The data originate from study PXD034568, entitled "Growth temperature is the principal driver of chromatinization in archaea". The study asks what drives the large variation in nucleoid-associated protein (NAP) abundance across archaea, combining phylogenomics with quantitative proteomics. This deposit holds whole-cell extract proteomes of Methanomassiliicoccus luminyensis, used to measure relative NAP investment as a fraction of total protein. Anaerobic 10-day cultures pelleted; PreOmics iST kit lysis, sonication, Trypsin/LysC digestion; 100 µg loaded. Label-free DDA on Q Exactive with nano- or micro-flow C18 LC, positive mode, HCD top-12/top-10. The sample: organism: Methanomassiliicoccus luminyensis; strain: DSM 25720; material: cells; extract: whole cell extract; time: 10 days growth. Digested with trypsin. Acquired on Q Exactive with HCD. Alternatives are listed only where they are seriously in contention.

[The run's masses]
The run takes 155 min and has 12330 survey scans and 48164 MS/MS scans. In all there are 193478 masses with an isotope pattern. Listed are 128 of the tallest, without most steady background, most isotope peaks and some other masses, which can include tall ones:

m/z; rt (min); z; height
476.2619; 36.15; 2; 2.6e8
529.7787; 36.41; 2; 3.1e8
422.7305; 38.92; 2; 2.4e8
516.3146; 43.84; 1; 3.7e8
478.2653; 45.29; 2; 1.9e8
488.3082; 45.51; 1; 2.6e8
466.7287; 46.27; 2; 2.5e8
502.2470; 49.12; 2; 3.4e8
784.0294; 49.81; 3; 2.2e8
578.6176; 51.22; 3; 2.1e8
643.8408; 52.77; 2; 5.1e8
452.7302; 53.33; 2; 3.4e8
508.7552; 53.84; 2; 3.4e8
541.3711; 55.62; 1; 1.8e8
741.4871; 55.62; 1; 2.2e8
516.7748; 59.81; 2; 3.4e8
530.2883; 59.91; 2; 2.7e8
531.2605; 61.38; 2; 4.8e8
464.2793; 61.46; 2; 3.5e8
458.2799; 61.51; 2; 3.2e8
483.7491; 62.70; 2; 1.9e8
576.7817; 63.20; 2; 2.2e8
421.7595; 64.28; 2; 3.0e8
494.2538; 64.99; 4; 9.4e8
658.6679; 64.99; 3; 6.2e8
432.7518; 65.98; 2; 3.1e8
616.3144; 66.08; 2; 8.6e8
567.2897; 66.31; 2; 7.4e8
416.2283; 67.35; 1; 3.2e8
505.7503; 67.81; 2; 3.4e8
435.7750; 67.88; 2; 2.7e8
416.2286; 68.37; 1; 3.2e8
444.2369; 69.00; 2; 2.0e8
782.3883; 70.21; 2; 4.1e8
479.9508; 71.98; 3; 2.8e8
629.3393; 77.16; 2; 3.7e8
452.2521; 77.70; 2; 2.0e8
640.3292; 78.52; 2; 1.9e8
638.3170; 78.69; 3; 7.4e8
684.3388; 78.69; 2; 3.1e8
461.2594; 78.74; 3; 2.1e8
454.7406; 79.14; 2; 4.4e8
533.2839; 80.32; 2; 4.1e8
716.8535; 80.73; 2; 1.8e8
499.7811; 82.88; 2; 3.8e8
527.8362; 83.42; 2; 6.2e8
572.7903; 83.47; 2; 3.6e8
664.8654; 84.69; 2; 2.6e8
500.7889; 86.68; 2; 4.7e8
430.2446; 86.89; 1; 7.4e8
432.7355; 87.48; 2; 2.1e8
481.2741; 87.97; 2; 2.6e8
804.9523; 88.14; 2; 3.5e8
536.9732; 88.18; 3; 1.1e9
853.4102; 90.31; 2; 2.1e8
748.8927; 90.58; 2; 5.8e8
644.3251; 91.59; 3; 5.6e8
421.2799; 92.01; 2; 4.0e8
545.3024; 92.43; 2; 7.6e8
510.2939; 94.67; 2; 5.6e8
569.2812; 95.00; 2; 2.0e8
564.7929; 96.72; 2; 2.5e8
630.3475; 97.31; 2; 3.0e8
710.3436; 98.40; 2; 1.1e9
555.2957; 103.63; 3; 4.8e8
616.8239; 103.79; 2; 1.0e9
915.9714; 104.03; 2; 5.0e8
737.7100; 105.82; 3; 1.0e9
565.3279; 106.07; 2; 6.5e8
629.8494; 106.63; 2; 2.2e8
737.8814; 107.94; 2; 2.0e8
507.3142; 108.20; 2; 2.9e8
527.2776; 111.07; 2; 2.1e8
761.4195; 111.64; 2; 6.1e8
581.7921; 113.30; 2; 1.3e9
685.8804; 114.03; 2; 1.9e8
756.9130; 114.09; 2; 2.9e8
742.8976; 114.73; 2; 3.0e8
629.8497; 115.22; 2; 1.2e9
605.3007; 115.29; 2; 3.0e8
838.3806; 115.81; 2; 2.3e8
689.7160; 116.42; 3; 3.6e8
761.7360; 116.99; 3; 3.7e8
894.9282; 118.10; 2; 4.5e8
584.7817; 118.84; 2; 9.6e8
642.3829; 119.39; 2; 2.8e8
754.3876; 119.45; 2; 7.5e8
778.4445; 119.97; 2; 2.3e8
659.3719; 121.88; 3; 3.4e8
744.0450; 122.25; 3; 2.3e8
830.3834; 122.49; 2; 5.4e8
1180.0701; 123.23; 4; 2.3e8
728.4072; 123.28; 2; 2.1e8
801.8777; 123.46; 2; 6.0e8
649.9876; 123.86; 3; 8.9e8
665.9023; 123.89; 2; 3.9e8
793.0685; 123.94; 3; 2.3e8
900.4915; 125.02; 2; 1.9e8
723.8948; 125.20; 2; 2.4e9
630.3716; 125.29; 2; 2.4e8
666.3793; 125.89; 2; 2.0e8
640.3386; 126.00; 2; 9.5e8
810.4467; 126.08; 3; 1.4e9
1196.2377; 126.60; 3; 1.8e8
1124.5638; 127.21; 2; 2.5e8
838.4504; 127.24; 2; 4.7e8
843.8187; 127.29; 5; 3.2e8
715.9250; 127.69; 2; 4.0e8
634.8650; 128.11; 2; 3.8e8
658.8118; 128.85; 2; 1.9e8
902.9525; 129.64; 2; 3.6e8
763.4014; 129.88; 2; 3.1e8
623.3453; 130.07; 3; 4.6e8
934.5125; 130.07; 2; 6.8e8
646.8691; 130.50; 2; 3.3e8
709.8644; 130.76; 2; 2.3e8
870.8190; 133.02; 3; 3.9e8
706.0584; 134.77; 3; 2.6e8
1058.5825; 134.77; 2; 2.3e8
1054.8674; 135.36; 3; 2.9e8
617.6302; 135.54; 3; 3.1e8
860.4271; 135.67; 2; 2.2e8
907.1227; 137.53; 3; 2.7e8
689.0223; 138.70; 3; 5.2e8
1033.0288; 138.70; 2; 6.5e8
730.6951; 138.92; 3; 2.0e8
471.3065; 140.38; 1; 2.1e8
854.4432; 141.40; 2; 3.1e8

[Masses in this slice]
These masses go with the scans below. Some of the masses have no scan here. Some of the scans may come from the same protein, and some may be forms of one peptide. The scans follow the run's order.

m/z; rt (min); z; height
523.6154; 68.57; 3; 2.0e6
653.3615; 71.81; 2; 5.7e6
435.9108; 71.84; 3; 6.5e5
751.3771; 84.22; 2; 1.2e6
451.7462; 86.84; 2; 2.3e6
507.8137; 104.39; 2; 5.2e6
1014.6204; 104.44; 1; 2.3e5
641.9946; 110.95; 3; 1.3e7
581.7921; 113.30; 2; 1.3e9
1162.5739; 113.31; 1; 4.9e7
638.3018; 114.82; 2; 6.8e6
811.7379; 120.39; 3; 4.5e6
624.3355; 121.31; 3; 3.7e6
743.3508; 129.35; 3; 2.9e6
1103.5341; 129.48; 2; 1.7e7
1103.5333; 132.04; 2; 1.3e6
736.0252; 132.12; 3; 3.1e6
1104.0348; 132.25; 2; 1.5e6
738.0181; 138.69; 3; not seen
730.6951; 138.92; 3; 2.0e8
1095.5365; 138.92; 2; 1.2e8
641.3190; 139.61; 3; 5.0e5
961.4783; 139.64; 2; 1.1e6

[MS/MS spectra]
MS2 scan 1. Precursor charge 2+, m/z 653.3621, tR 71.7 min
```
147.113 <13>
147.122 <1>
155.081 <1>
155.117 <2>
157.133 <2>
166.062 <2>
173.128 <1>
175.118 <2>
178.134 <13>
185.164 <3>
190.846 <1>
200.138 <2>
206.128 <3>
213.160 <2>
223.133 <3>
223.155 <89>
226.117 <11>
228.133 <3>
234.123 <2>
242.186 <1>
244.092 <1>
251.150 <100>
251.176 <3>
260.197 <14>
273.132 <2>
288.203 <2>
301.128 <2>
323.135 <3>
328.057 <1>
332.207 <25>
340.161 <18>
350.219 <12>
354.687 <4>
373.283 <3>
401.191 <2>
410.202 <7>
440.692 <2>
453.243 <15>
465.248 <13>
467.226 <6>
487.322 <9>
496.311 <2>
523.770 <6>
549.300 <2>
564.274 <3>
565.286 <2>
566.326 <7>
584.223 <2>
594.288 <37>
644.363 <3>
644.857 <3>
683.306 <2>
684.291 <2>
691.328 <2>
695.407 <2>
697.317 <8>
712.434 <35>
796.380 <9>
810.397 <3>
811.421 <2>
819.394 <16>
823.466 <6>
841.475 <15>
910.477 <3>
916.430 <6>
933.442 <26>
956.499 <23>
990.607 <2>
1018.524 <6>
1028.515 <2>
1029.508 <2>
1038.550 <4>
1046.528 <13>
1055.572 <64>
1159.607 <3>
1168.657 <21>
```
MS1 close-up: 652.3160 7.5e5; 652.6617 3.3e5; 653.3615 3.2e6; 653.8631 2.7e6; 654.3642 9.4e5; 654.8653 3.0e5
Peptide: HLVDEPQNLIK (near certain)
From: Albumin (ALB, P02769, Bos taurus), a common contaminant
What each peak is: 147.113: y1, 185.164: int LV-CO, 200.138: int NL-CO, 213.160: int LV, 223.155: a2, 226.117: int PQ, 228.133: int NL, 242.186: y2-H2O, 251.150: b2, 260.197: y2, 332.207: b3-H2O, 340.161: int PQN, 350.219: b3, 373.283: y3, 410.202: b7²⁺, 453.243: int PQNL, 465.248: b4, 467.226: b8²⁺, 487.322: y4, 523.770: b9²⁺, 566.326: int PQNLI, 594.288: b5, 644.363: p-H2O²⁺, 695.407: y6-NH3, 712.434: y6, 819.394: b7, 823.466: y7-H2O, 841.475: y7, 933.442: b8, 956.499: y8, 1018.524: a9, 1028.515: b9-H2O, 1029.508: b9-NH3, 1038.550: y9-NH3, 1046.528: b9, 1055.572: y9, 1159.607: b10, 1168.657: y10

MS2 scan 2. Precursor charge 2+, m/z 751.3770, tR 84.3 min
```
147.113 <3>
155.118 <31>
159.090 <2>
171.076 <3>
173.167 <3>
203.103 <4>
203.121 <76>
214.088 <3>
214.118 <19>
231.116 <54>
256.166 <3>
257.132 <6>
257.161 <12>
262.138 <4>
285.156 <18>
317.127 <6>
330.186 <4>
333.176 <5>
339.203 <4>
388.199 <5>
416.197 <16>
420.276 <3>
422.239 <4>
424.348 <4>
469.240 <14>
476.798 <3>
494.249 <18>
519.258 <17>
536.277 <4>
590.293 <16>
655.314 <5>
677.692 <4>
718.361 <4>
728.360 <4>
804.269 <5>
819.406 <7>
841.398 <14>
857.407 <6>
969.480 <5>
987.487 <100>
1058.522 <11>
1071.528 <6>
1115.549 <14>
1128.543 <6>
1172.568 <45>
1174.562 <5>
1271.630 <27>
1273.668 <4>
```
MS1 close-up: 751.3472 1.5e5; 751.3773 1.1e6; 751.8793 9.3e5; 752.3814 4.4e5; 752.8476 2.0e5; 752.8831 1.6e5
Peptide: VMVGGAPATQAWADK (near certain)
From: Dimethylamine methyltransferase corrinoid protein (MMINT_09030, R9T5N0, Methanomassiliicoccus intestinalis)
What each peak is: 147.113: y1, 159.090: W immonium, 203.121: a2, 214.118: int VGG, 231.116: b2, 262.138: y2, 285.156: int VGGA, 330.186: b3, 333.176: y3, 469.240: int PATQA, 494.249: y9²⁺, 519.258: y4, 590.293: y5, 718.361: y6, 819.406: y7, 969.480: y9-H2O, 987.487: y9, 1058.522: y10, 1115.549: y11, 1172.568: y12, 1271.630: y13

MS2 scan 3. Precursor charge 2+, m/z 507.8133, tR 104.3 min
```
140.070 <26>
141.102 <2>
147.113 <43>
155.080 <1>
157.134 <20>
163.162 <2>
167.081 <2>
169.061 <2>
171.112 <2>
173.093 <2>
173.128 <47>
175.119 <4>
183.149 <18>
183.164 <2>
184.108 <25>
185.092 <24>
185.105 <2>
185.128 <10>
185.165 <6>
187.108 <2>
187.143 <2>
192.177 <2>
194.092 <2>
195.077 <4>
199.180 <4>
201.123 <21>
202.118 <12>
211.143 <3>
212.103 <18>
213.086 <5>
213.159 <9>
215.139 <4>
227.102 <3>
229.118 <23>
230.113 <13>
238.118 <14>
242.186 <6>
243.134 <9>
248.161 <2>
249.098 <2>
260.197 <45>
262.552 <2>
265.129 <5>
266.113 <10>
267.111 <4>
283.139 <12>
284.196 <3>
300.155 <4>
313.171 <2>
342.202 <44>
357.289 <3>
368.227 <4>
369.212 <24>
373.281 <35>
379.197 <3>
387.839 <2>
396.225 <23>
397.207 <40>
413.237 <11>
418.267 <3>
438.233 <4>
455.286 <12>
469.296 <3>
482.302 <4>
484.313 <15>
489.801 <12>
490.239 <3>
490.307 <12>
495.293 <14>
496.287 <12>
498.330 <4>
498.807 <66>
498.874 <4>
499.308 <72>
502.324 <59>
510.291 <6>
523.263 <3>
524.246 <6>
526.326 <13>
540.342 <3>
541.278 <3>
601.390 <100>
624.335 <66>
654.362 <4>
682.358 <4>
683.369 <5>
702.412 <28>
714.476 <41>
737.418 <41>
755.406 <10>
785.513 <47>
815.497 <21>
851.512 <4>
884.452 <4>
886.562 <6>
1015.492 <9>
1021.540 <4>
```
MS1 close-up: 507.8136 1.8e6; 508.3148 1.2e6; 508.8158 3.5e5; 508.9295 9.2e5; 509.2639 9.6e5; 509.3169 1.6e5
Peptide: QTALVELLK (near certain)
From: Albumin (ALB, P02769, Bos taurus), a common contaminant
What each peak is: 147.113: y1, 155.080: int TA-H2O, 157.134: int AL-CO, 173.093: int TA, 185.128: int AL, 185.165: int LV-CO, 201.123: int VE-CO, 202.118: a2, 212.103: b2-H2O, 213.086: b2-NH3, 213.159: int LV, 215.139: int EL-CO, 229.118: int VE, 230.113: b2, 242.186: y2-H2O, 243.134: int EL, 260.197: y2, 283.139: b3-H2O, 284.196: int ALV, 342.202: int LVE, 373.281: y3, 396.225: b4-H2O, 397.207: b4-NH3, 413.237: int ALVE, 455.286: int LVEL, 484.313: y4-H2O, 495.293: b5-H2O, 498.807: p-H2O²⁺, 499.308: p-H2O²⁺ isotope, 502.324: y4, 601.390: y5, 624.335: b6-H2O, 714.476: y6, 737.418: b7-H2O, 785.513: y7, 886.562: y8

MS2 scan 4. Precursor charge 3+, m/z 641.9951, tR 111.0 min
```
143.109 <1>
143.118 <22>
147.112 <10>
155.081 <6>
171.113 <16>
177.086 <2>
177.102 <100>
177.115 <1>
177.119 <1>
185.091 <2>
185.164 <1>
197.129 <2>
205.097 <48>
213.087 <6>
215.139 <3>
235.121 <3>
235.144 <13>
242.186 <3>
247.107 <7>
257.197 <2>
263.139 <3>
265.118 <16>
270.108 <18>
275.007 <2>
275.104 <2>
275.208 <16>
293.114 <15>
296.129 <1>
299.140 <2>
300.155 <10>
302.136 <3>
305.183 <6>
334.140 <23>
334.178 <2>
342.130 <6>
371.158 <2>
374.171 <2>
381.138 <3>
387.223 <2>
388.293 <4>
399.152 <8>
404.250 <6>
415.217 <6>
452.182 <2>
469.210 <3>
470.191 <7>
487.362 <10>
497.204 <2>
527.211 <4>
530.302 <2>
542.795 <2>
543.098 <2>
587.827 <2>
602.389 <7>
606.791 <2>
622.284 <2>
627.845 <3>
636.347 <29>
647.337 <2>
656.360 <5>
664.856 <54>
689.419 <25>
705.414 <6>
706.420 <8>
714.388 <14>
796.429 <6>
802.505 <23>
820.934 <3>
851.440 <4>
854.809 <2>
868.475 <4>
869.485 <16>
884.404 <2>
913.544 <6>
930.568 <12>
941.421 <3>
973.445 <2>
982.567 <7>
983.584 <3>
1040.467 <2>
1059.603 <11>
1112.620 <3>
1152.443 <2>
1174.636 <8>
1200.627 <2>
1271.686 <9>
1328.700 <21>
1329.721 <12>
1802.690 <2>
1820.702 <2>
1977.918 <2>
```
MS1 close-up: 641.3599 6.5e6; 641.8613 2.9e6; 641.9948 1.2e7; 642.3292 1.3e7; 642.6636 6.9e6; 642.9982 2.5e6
Peptide: unidentified

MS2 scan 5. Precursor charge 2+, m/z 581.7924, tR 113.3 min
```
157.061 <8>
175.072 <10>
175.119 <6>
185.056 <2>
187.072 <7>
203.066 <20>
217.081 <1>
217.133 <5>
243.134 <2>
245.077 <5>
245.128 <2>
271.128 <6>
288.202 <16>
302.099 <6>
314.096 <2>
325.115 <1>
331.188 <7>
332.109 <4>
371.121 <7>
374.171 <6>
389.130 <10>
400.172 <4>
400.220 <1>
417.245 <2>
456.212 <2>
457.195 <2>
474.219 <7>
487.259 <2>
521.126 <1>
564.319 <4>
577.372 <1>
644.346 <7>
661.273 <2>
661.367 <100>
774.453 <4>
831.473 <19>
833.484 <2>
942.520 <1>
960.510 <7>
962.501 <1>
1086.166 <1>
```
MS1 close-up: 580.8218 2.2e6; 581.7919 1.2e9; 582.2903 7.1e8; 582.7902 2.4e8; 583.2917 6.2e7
Peptide: SDEGLPFELR (near certain)
From: Methyl-coenzyme M reductase subunit alpha (MMINT_15640, R9TAZ9, Methanomassiliicoccus intestinalis)
What each peak is: 175.072: a2, 175.119: y1, 185.056: b2-H2O, 187.072: int EG, 203.066: b2, 217.081: int DE-CO, 217.133: int PF-CO, 243.134: int EL, 245.077: int DE, 245.128: int PF, 288.202: y2, 302.099: int DEG, 314.096: b3-H2O, 331.188: y5²⁺, 332.109: b3, 371.121: b4-H2O, 374.171: int PFE, 389.130: b4, 400.220: y3-NH3, 417.245: y3, 487.259: int LPFE, 564.319: y4, 644.346: y5-NH3, 661.367: y5, 774.453: y6, 831.473: y7, 960.510: y8

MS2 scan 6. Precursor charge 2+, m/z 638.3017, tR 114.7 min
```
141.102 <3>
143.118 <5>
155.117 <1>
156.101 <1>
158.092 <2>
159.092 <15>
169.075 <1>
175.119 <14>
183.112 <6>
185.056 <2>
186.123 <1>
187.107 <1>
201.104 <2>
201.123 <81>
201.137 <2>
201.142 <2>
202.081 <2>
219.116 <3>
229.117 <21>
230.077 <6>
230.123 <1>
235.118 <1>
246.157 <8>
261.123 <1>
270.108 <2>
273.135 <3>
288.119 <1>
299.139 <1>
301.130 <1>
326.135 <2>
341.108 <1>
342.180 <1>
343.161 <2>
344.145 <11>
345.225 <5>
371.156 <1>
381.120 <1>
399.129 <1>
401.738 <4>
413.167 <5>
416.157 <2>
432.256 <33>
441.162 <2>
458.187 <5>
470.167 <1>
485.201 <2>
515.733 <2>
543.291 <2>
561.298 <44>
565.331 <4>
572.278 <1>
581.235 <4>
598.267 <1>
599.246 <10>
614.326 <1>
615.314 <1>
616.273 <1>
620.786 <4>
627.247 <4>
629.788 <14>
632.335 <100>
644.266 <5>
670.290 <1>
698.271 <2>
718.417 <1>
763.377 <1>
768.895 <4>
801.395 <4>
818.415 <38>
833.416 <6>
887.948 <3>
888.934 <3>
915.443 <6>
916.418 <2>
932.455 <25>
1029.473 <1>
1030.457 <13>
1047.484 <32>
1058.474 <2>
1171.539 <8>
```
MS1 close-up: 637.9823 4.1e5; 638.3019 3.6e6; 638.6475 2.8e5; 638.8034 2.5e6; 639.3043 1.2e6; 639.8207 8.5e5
Peptide: DLDNWAESVAR (near certain)
From: Phenylacetate--CoA ligase (MMINT_08610, U5Q2B0, Methanomassiliicoccus intestinalis)
What each peak is: 158.092: y1-NH3, 159.092: W immonium, 175.119: y1, 187.107: int SV, 201.123: a2, 202.081: int DN-CO, 229.117: b2, 230.077: int DN, 246.157: y2, 270.108: int AES-H2O, 273.135: int NW-CO, 288.119: int AES, 301.130: int NW, 326.135: b3-H2O, 343.161: int LDN, 344.145: b3, 345.225: y3, 416.157: int DNW, 432.256: y4, 441.162: b4-NH3, 458.187: b4, 515.733: y9-NH3²⁺, 543.291: y5-H2O, 561.298: y5, 572.278: y10-NH3²⁺, 614.326: y6-H2O, 615.314: y6-NH3, 616.273: a5, 629.788: p-NH3²⁺, 632.335: y6, 644.266: b5, 698.271: b6-NH3, 801.395: y7-NH3, 818.415: y7, 932.455: y8, 1029.473: y9-H2O, 1047.484: y9

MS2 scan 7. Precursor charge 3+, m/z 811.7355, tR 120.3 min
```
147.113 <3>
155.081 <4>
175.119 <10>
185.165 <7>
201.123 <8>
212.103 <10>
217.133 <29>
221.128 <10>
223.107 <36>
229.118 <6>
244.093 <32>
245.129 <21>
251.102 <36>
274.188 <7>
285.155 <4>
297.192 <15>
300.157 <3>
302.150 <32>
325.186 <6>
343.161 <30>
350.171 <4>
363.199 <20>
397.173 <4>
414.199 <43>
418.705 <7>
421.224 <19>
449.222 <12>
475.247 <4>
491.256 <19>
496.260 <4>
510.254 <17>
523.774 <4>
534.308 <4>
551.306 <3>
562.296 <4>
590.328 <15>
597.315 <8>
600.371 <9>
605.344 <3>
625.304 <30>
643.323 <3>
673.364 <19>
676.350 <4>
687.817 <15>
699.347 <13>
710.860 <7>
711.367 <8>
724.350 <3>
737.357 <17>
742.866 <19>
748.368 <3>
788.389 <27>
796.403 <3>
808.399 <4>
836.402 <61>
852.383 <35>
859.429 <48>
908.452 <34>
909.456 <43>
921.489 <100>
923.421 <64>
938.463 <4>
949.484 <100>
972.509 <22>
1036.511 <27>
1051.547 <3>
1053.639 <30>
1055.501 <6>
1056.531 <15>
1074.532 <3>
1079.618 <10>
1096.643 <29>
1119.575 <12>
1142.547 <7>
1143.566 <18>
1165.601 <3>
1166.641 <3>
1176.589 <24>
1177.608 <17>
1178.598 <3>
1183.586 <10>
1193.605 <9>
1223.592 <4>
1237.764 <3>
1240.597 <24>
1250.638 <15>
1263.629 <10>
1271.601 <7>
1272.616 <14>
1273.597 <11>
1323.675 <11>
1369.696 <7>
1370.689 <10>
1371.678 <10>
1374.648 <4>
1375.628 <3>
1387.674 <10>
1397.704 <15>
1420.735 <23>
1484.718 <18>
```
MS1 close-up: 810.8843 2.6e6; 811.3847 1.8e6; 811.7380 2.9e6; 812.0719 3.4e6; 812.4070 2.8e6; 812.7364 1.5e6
Peptide: ARGPNEPGGIPFGFLADM[+15.9949]VQSTR (near certain)
From: Methyl-coenzyme M reductase subunit alpha (MMINT_15640, R9TAZ9, Methanomassiliicoccus intestinalis)
What each peak is: 175.119: y1, 212.103: int PGG, 300.157: int LAD, 302.150: int PFG, 325.186: int PGGI, 363.199: y3, 418.705: b9²⁺, 449.222: int PFGF, 475.247: b10²⁺, 491.256: y4, 496.260: b5, 510.254: y9-NH3²⁺, 523.774: b11²⁺, 590.328: y5, 597.315: b12²⁺, 625.304: b6, 673.364: y6-CH4SO, 699.347: b14²⁺, 710.860: y13-CH4SO²⁺, 711.367: y13-CH4SO²⁺ isotope, 737.357: y6, 742.866: y13²⁺, 788.389: y7-CH4SO, 836.402: b9, 852.383: y7, 859.429: y8-CH4SO, 921.489: a10, 923.421: y8, 949.484: b10, 972.509: y9-CH4SO, 1036.511: y9, 1119.575: y10-CH4SO, 1176.589: b12-NH3, 1183.586: y10, 1193.605: b12, 1223.592: y11-NH3, 1240.597: y11, 1250.638: b13, 1323.675: y12-CH4SO, 1369.696: a14, 1370.689: a14 isotope, 1387.674: y12, 1397.704: b14, 1484.718: y13

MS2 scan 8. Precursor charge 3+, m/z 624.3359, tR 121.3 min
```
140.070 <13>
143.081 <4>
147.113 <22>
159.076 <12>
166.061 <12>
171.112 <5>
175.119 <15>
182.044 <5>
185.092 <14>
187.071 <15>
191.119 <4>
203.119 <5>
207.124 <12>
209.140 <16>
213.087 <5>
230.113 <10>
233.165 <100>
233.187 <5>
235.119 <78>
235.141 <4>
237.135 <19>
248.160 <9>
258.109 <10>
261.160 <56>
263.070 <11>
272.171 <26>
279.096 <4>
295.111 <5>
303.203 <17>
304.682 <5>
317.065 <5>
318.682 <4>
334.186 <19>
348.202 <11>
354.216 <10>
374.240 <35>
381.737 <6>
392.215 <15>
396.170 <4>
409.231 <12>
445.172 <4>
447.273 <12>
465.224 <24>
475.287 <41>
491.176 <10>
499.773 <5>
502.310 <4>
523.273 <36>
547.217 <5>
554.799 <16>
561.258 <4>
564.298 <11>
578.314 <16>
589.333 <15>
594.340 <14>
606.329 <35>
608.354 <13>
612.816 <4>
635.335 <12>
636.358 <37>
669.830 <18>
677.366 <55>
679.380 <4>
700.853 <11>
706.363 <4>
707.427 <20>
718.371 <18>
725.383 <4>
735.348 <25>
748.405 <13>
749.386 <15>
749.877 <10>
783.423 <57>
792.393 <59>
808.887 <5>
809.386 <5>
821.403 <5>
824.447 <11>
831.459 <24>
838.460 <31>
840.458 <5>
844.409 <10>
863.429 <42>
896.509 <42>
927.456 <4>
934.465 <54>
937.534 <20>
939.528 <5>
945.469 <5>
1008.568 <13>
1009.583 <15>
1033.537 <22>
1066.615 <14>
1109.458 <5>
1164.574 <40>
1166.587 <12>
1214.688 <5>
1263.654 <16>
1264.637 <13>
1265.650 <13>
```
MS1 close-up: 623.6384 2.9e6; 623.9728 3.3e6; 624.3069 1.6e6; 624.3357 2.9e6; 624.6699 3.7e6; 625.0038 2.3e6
Peptide: no reliable match

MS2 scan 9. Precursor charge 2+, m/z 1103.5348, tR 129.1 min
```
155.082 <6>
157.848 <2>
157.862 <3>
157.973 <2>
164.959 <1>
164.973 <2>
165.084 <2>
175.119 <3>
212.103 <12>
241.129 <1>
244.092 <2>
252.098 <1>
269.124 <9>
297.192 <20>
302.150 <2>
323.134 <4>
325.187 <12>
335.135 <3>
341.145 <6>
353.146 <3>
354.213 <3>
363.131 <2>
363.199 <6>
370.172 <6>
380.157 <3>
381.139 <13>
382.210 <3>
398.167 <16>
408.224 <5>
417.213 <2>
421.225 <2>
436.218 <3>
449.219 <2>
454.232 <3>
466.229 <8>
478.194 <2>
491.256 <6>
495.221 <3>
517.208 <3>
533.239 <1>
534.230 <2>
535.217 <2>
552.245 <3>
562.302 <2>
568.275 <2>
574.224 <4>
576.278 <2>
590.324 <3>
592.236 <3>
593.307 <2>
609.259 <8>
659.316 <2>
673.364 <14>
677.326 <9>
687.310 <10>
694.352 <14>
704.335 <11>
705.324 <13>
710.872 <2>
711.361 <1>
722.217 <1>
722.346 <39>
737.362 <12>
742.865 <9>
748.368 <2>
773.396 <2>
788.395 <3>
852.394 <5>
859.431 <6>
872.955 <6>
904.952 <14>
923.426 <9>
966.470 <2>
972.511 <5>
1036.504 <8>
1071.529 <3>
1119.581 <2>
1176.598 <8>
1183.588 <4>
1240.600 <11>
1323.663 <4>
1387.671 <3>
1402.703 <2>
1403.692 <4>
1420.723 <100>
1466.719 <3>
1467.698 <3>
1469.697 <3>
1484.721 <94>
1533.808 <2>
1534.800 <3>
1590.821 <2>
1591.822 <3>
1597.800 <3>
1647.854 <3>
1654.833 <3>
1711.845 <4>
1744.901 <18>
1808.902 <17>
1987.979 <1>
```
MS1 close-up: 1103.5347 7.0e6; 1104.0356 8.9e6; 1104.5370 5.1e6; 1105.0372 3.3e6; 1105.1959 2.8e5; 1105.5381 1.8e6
Compared with scan 7, this peptide measures about 227.13 Da lighter. Shared peaks include scan 7's y7, y8, y9, y10, y11, y12, y13 and y13²⁺. Shifted by that mass: scan 7's b5 to 269.124 (b3 here), b6 to 398.167 (b4 here), b9 to 609.259 (b7 here), b10 to 722.346 (b8 here), b12 to 966.470 (b10 here).
Peptide: GPNEPGGIPFGFLADM[+15.9949]VQSTR (near certain)
From: Methyl-coenzyme M reductase subunit alpha (MMINT_15640, R9TAZ9, Methanomassiliicoccus intestinalis)
What each peak is: 155.082: b2, 175.119: y1, 212.103: int PN, 241.129: a3, 244.092: int NE, 252.098: b3-NH3, 269.124: b3, 302.150: int PFG, 323.134: int PNE-H2O, 325.187: int PGGI, 341.145: int PNE, 363.199: y3, 370.172: a4, 380.157: b4-H2O, 381.139: b4-NH3, 398.167: b4, 449.219: int PFGF, 478.194: b5-NH3, 491.256: y4, 495.221: b5, 534.230: b6-H2O, 535.217: b6-NH3, 552.245: b6, 562.302: int PFGFL, 590.324: y5, 592.236: b7-NH3, 609.259: b7, 673.364: y6-CH4SO, 694.352: a8, 704.335: b8-H2O, 705.324: b8-NH3, 722.346: b8, 737.362: y6, 742.865: y13²⁺, 788.395: y7-CH4SO, 852.394: y7, 859.431: y8-CH4SO, 872.955: y17-CH4SO²⁺, 904.952: y17²⁺, 923.426: y8, 966.470: b10, 972.511: y9-CH4SO, 1036.504: y9, 1071.529: p-CH4SO²⁺, 1119.581: y10-CH4SO, 1176.598: y11-CH4SO, 1183.588: y10, 1240.600: y11, 1323.663: y12-CH4SO, 1387.671: y12, 1420.723: y13-CH4SO, 1466.719: y13-H2O, 1467.698: y13-NH3, 1469.697: b15, 1484.721: y13, 1533.808: y14-CH4SO, 1534.800: y14-CH4SO isotope, 1590.821: y15-CH4SO, 1591.822: y15-CH4SO isotope, 1597.800: y14, 1647.854: y16-CH4SO, 1654.833: y15, 1711.845: y16, 1744.901: y17-CH4SO, 1808.902: y17, 1987.979: y19-CH4SO

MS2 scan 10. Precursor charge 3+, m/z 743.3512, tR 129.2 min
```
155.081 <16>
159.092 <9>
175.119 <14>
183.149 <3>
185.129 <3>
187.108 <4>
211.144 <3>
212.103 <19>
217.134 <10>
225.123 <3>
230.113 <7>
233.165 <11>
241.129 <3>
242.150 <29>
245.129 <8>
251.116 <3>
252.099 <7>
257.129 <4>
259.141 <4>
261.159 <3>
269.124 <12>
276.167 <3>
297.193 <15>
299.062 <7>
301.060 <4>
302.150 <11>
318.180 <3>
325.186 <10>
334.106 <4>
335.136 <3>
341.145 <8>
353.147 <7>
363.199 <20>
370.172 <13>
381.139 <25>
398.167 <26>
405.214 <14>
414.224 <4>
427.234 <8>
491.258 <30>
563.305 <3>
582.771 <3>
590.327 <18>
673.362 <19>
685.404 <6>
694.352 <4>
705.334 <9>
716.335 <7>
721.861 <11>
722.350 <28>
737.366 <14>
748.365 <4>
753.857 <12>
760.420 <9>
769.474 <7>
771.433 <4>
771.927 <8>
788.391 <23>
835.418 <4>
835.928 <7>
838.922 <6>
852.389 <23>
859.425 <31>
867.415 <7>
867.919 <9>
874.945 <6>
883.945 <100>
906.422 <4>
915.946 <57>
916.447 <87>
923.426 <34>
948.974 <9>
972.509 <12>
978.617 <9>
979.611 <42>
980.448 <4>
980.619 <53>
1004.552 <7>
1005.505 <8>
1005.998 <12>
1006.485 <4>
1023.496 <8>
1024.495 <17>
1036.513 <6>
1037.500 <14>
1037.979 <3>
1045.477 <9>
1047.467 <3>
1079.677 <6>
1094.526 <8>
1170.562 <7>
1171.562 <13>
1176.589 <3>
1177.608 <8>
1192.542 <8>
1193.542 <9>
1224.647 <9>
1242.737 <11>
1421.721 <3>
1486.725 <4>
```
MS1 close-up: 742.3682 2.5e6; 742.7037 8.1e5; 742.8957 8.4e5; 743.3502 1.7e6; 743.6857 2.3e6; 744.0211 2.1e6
Peptide: no reliable match

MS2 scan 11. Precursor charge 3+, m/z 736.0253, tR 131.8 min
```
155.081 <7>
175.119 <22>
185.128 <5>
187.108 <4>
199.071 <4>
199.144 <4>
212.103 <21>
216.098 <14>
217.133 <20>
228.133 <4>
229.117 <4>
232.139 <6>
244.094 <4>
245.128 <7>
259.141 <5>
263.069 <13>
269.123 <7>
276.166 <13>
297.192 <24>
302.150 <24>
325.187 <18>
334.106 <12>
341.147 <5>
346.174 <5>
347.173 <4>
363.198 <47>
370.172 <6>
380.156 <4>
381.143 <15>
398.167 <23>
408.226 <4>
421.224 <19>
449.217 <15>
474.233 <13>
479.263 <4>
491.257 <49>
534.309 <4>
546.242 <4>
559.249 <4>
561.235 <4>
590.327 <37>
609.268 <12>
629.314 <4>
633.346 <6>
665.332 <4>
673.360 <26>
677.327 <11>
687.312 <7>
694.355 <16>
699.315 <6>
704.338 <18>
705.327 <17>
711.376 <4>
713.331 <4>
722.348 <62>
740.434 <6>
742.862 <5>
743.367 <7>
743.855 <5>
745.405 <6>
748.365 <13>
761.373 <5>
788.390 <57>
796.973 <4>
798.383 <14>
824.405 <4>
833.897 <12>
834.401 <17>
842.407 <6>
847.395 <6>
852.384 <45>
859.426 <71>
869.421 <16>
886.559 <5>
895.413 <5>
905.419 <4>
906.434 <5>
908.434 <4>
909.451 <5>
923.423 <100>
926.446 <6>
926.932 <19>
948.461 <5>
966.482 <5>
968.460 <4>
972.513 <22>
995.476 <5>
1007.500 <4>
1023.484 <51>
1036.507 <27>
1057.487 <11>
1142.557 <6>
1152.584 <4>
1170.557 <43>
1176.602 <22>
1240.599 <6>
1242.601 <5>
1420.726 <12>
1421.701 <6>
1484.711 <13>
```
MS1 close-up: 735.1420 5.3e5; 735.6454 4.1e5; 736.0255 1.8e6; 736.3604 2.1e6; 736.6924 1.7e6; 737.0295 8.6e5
The same neutral mass as scan 9, in a different charge state, but 3 min later. The peaks in common include that scan's y4, y5, y7, y8, y9, y11, y13 and y13²⁺.
Peptide: GPNEPGGIPFGFLADM[+15.9949]VQSTR (near certain)
From: Methyl-coenzyme M reductase subunit alpha (MMINT_15640, R9TAZ9, Methanomassiliicoccus intestinalis)
What each peak is: 155.081: b2, 175.119: y1, 185.128: int LA, 212.103: int PN, 216.098: int QS, 217.133: int PF-CO, 228.133: int VQ, 244.094: int NE, 245.128: int PF, 259.141: y2-NH3, 263.069: int DM[+15.9949], 269.123: b3, 276.166: y2, 302.150: int PFG, 325.187: int PGGI, 334.106: int ADM[+15.9949], 341.147: int PNE, 346.174: y3-NH3, 363.198: y3, 370.172: a4, 380.156: b4-H2O, 381.143: b4-NH3, 398.167: b4, 449.217: int PFGF, 474.233: y4-NH3, 491.257: y4, 590.327: y5, 609.268: b7, 673.360: y6-CH4SO, 694.355: a8, 704.338: b8-H2O, 705.327: b8-NH3, 722.348: b8, 742.862: y13²⁺, 743.367: y13²⁺ isotope, 788.390: y7-CH4SO, 852.384: y7, 859.426: y8-CH4SO, 905.419: y8-H2O, 923.423: y8, 948.461: b10-H2O, 972.513: y9-CH4SO, 1023.484: b11, 1036.507: y9, 1142.557: a12, 1170.557: b12, 1176.602: y11-CH4SO, 1240.599: y11, 1420.726: y13-CH4SO, 1484.711: y13

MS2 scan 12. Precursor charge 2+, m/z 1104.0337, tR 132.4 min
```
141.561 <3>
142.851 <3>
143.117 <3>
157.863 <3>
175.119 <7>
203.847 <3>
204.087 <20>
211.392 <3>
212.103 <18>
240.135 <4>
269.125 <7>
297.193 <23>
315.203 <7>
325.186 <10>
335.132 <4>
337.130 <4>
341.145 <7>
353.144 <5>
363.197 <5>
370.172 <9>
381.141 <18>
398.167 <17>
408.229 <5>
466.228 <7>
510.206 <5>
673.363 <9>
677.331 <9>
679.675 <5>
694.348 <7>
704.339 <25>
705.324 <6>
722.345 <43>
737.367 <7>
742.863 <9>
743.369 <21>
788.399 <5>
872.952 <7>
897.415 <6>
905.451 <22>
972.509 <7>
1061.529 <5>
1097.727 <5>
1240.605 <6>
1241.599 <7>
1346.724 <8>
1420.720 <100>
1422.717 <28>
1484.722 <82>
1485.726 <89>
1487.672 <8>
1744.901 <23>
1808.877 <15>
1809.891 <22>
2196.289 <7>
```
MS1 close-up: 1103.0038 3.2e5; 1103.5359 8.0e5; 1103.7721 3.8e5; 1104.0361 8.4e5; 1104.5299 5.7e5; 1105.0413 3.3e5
Peptide: GPNEPGGIPFGFLADM[+15.9949]VQSTR at M+1 (very likely)
From: Methyl-coenzyme M reductase subunit alpha (MMINT_15640, R9TAZ9, Methanomassiliicoccus intestinalis)
What each peak is: 175.119: y1, 212.103: int PGG, 269.125: b3, 325.186: int PGGI, 341.145: int PNE, 363.197: y3, 370.172: a4, 381.141: b4-NH3, 398.167: b4, 673.363: y6-CH4SO, 694.348: a8, 704.339: b8-H2O, 705.324: b8-NH3, 722.345: b8, 737.367: y6, 742.863: y13²⁺, 743.369: y13²⁺ isotope, 972.509: y9-CH4SO, 1240.605: y11, 1241.599: y11 isotope, 1420.720: y13-CH4SO, 1484.722: y13, 1485.726: y13 isotope, 1744.901: y17-CH4SO

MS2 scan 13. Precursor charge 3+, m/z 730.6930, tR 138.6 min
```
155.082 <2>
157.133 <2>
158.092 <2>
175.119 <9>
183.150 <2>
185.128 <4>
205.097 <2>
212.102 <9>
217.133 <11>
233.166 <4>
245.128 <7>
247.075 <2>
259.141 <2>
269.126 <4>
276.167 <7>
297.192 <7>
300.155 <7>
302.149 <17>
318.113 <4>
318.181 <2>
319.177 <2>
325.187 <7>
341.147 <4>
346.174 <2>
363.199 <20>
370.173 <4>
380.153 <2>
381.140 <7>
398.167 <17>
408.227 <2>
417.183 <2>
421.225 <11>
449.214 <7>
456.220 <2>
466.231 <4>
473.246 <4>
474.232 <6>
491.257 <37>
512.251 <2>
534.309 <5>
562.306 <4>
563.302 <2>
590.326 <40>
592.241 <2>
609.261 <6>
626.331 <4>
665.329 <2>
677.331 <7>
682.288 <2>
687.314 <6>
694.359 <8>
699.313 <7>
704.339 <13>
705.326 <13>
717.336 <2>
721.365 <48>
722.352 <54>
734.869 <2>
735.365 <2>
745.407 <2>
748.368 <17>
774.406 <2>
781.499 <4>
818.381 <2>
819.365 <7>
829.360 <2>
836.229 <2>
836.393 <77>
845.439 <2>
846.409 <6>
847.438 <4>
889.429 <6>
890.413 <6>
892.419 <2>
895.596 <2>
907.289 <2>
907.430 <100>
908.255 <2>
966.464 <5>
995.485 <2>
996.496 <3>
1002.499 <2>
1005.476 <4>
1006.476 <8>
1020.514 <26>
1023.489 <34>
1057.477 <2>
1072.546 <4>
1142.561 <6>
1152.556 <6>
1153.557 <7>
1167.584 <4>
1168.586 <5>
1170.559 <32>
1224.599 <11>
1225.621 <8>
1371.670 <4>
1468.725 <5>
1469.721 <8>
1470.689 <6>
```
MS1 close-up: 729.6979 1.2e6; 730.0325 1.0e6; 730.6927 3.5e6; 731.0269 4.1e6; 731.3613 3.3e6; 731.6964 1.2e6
Against scan 11, this peptide measures about 16.00 Da lighter. Recurring here: that scan's b8, b11, b12, y1, y2, y3, y4 and y5. Moved by the same mass: that scan's y7 to 836.393, y8 to 907.430, y9 to 1020.514, y11 to 1224.599, y13 to 1468.725.
Peptide: GPNEPGGIPFGFLADMVQSTR (near certain)
From: Methyl-coenzyme M reductase subunit alpha (MMINT_15640, R9TAZ9, Methanomassiliicoccus intestinalis)
What each peak is: 155.082: b2, 157.133: int LA-CO, 158.092: y1-NH3, 175.119: y1, 185.128: int LA, 205.097: int FG, 212.102: int PN, 217.133: int PF-CO, 245.128: int PF, 247.075: int DM, 259.141: y2-NH3, 269.126: b3, 276.167: y2, 300.155: int LAD, 302.149: int PFG, 318.113: int ADM, 318.181: int GFL, 325.187: int PGGI, 341.147: int PNE, 346.174: y3-NH3, 363.199: y3, 370.173: a4, 380.153: b4-H2O, 381.140: b4-NH3, 398.167: b4, 417.183: int ADMV, 473.246: y4-H2O, 474.232: y4-NH3, 491.257: y4, 562.306: int PFGFL, 590.326: y5, 592.241: b7-NH3, 609.261: b7, 677.331: y12-H2O²⁺, 704.339: b8-H2O, 705.326: b8-NH3, 721.365: y6, 722.352: b8, 734.869: y13²⁺, 735.365: y13²⁺ isotope, 818.381: y7-H2O, 819.365: y7-NH3, 836.393: y7, 907.430: y8, 966.464: b10, 1002.499: y9-H2O, 1005.476: b11-H2O, 1020.514: y9, 1023.489: b11, 1142.561: a12, 1152.556: b12-H2O, 1153.557: b12-H2O isotope, 1167.584: y10, 1168.586: y10 isotope, 1170.559: b12, 1224.599: y11, 1371.670: y12, 1468.725: y13, 1469.721: y13 isotope

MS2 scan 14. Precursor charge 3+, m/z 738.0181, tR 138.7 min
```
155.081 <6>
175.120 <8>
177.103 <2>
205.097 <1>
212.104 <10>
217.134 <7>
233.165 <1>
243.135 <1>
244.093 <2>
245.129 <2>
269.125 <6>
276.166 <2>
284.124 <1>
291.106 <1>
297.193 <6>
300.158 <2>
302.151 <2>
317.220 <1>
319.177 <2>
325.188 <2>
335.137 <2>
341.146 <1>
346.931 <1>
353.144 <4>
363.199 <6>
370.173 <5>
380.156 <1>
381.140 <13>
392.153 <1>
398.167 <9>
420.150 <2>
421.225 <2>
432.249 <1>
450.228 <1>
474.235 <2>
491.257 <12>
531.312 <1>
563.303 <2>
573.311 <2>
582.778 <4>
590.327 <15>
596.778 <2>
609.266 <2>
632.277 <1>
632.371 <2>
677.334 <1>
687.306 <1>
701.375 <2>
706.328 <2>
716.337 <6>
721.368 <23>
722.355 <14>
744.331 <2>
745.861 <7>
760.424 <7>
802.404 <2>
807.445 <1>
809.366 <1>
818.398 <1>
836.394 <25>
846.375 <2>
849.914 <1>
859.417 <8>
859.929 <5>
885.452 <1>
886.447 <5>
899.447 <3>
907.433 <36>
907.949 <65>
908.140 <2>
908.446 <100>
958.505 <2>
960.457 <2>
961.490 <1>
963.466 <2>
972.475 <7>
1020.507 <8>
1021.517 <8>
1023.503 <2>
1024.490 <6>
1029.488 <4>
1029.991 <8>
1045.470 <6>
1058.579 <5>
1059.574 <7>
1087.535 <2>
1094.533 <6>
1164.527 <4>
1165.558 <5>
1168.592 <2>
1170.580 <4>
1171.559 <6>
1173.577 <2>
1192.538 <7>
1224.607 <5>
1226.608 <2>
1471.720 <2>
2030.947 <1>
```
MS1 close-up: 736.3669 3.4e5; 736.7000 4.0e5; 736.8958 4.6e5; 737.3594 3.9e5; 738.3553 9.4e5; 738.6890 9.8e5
Peptide: unassigned

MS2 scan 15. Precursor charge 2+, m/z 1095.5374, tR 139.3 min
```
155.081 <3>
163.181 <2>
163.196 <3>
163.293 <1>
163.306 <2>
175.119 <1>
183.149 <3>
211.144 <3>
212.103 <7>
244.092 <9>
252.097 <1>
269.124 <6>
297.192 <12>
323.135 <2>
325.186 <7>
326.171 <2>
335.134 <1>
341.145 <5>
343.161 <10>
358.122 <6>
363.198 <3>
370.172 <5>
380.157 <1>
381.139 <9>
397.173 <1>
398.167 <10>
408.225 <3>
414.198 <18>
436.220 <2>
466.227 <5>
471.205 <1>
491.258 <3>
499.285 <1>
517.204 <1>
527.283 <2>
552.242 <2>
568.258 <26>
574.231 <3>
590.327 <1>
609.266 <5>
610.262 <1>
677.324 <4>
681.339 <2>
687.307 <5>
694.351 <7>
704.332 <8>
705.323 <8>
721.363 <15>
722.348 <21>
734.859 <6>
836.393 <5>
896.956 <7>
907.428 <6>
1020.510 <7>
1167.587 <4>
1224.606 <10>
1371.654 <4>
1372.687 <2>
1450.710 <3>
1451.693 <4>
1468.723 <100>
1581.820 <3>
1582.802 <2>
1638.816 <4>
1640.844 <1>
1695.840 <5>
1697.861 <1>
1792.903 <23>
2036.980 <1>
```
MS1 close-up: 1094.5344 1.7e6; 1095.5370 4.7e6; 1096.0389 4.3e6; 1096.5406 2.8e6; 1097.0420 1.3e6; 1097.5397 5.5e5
Same neutral mass as scan 13, at another charge. Shared peaks include that scan's y7, y8, y9, y10, y11, y12, y13 and y13²⁺.
Peptide: GPNEPGGIPFGFLADMVQSTR (near certain)
From: Methyl-coenzyme M reductase subunit alpha (MMINT_15640, R9TAZ9, Methanomassiliicoccus intestinalis)
What each peak is: 155.081: b2, 175.119: y1, 183.149: int IP-CO, 211.144: int IP, 212.103: int PN, 244.092: int NE, 252.097: b3-NH3, 269.124: b3, 323.135: int PNE-H2O, 325.186: int PGGI, 341.145: int PNE, 363.198: y3, 370.172: a4, 380.157: b4-H2O, 381.139: b4-NH3, 398.167: b4, 491.258: y4, 552.242: b6, 590.327: y5, 609.266: b7, 677.324: y12-H2O²⁺, 694.351: a8, 704.332: b8-H2O, 705.323: b8-NH3, 721.363: y6, 722.348: b8, 734.859: y13²⁺, 836.393: y7, 896.956: y17²⁺, 907.428: y8, 1020.510: y9, 1167.587: y10, 1224.606: y11, 1371.654: y12, 1450.710: y13-H2O, 1451.693: b15-H2O, 1468.723: y13, 1581.820: y14, 1638.816: y15, 1695.840: y16, 1792.903: y17

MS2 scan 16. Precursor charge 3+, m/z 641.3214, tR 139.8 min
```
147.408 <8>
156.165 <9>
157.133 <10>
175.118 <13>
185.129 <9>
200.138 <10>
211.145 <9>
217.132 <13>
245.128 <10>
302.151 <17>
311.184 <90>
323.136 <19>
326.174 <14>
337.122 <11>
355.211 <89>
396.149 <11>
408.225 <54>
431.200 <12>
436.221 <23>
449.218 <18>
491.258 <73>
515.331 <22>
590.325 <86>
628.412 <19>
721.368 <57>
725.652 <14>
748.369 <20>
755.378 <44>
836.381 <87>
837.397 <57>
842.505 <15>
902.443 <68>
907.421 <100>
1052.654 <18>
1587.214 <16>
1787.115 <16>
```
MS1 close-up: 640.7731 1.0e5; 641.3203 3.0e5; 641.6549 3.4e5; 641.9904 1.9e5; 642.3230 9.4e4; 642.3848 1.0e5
Against scan 13, the neutral mass is about 268.11 Da lighter. The peaks in common include scan 13's y1, y4, y5, y6, y7 and y8. Moved by the same mass: scan 13's b11 to 755.378 (b8 here), b12 to 902.443 (b9 here).
Peptide: EPGGIPFGFLADMVQSTR (very likely)
From: Methyl-coenzyme M reductase subunit alpha (MMINT_15640, R9TAZ9, Methanomassiliicoccus intestinalis)
What each peak is: 157.133: int LA-CO, 175.118: y1, 185.129: int LA, 211.145: int IP, 217.132: int PF-CO, 245.128: int PF, 302.151: int PFG, 323.136: b4-H2O, 436.221: b5-H2O, 449.218: int PFGF, 491.258: y4, 590.325: y5, 721.368: y6, 755.378: b8, 836.381: y7, 902.443: b9, 907.421: y8

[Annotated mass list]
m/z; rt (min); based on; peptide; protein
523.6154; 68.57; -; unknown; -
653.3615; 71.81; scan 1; HLVDEPQNLIK; ALB of Bos taurus, a contaminant
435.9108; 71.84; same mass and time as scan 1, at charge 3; HLVDEPQNLIK; ALB of Bos taurus, a contaminant
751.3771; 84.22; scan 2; VMVGGAPATQAWADK; Dimethylamine methyltransferase corrinoid protein (R9T5N0)
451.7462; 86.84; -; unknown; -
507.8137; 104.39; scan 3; QTALVELLK; ALB of Bos taurus, a contaminant
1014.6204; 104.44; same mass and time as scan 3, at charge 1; QTALVELLK; ALB of Bos taurus, a contaminant
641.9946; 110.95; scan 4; unknown; -
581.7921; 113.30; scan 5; SDEGLPFELR; Methyl-coenzyme M reductase subunit alpha (R9TAZ9)
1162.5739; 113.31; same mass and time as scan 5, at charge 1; SDEGLPFELR; Methyl-coenzyme M reductase subunit alpha (R9TAZ9)
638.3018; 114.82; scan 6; DLDNWAESVAR; Phenylacetate--CoA ligase (U5Q2B0)
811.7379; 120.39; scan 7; ARGPNEPGGIPFGFLADM[+15.9949]VQSTR; Methyl-coenzyme M reductase subunit alpha (R9TAZ9)
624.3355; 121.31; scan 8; unknown; -
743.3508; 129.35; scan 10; unknown; -
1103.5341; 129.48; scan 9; GPNEPGGIPFGFLADM[+15.9949]VQSTR; Methyl-coenzyme M reductase subunit alpha (R9TAZ9)
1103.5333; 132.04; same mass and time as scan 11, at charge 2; GPNEPGGIPFGFLADM[+15.9949]VQSTR; Methyl-coenzyme M reductase subunit alpha (R9TAZ9)
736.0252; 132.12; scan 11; GPNEPGGIPFGFLADM[+15.9949]VQSTR; Methyl-coenzyme M reductase subunit alpha (R9TAZ9)
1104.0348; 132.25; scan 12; GPNEPGGIPFGFLADM[+15.9949]VQSTR at M+1; Methyl-coenzyme M reductase subunit alpha (R9TAZ9)
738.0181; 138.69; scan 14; unknown; -
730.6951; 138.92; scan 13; GPNEPGGIPFGFLADMVQSTR; Methyl-coenzyme M reductase subunit alpha (R9TAZ9)
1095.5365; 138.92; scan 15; GPNEPGGIPFGFLADMVQSTR; Methyl-coenzyme M reductase subunit alpha (R9TAZ9)
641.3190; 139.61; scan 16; EPGGIPFGFLADMVQSTR; Methyl-coenzyme M reductase subunit alpha (R9TAZ9)
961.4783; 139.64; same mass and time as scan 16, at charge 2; EPGGIPFGFLADMVQSTR; Methyl-coenzyme M reductase subunit alpha (R9TAZ9)

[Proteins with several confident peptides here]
- Scans 1 and 3: 2 peptides of Albumin (ALB, P02769, Bos taurus), a common contaminant. These scans cover residues 402-412 and 549-557 of its 607 residues.
- Scans 5, 7, 9, 11, 12, 13, 15 and 16: 4 peptides of Methyl-coenzyme M reductase subunit alpha (MMINT_15640, R9TAZ9, Methanomassiliicoccus intestinalis). These scans cover residues 272-294 and 463-472 of its 551 residues.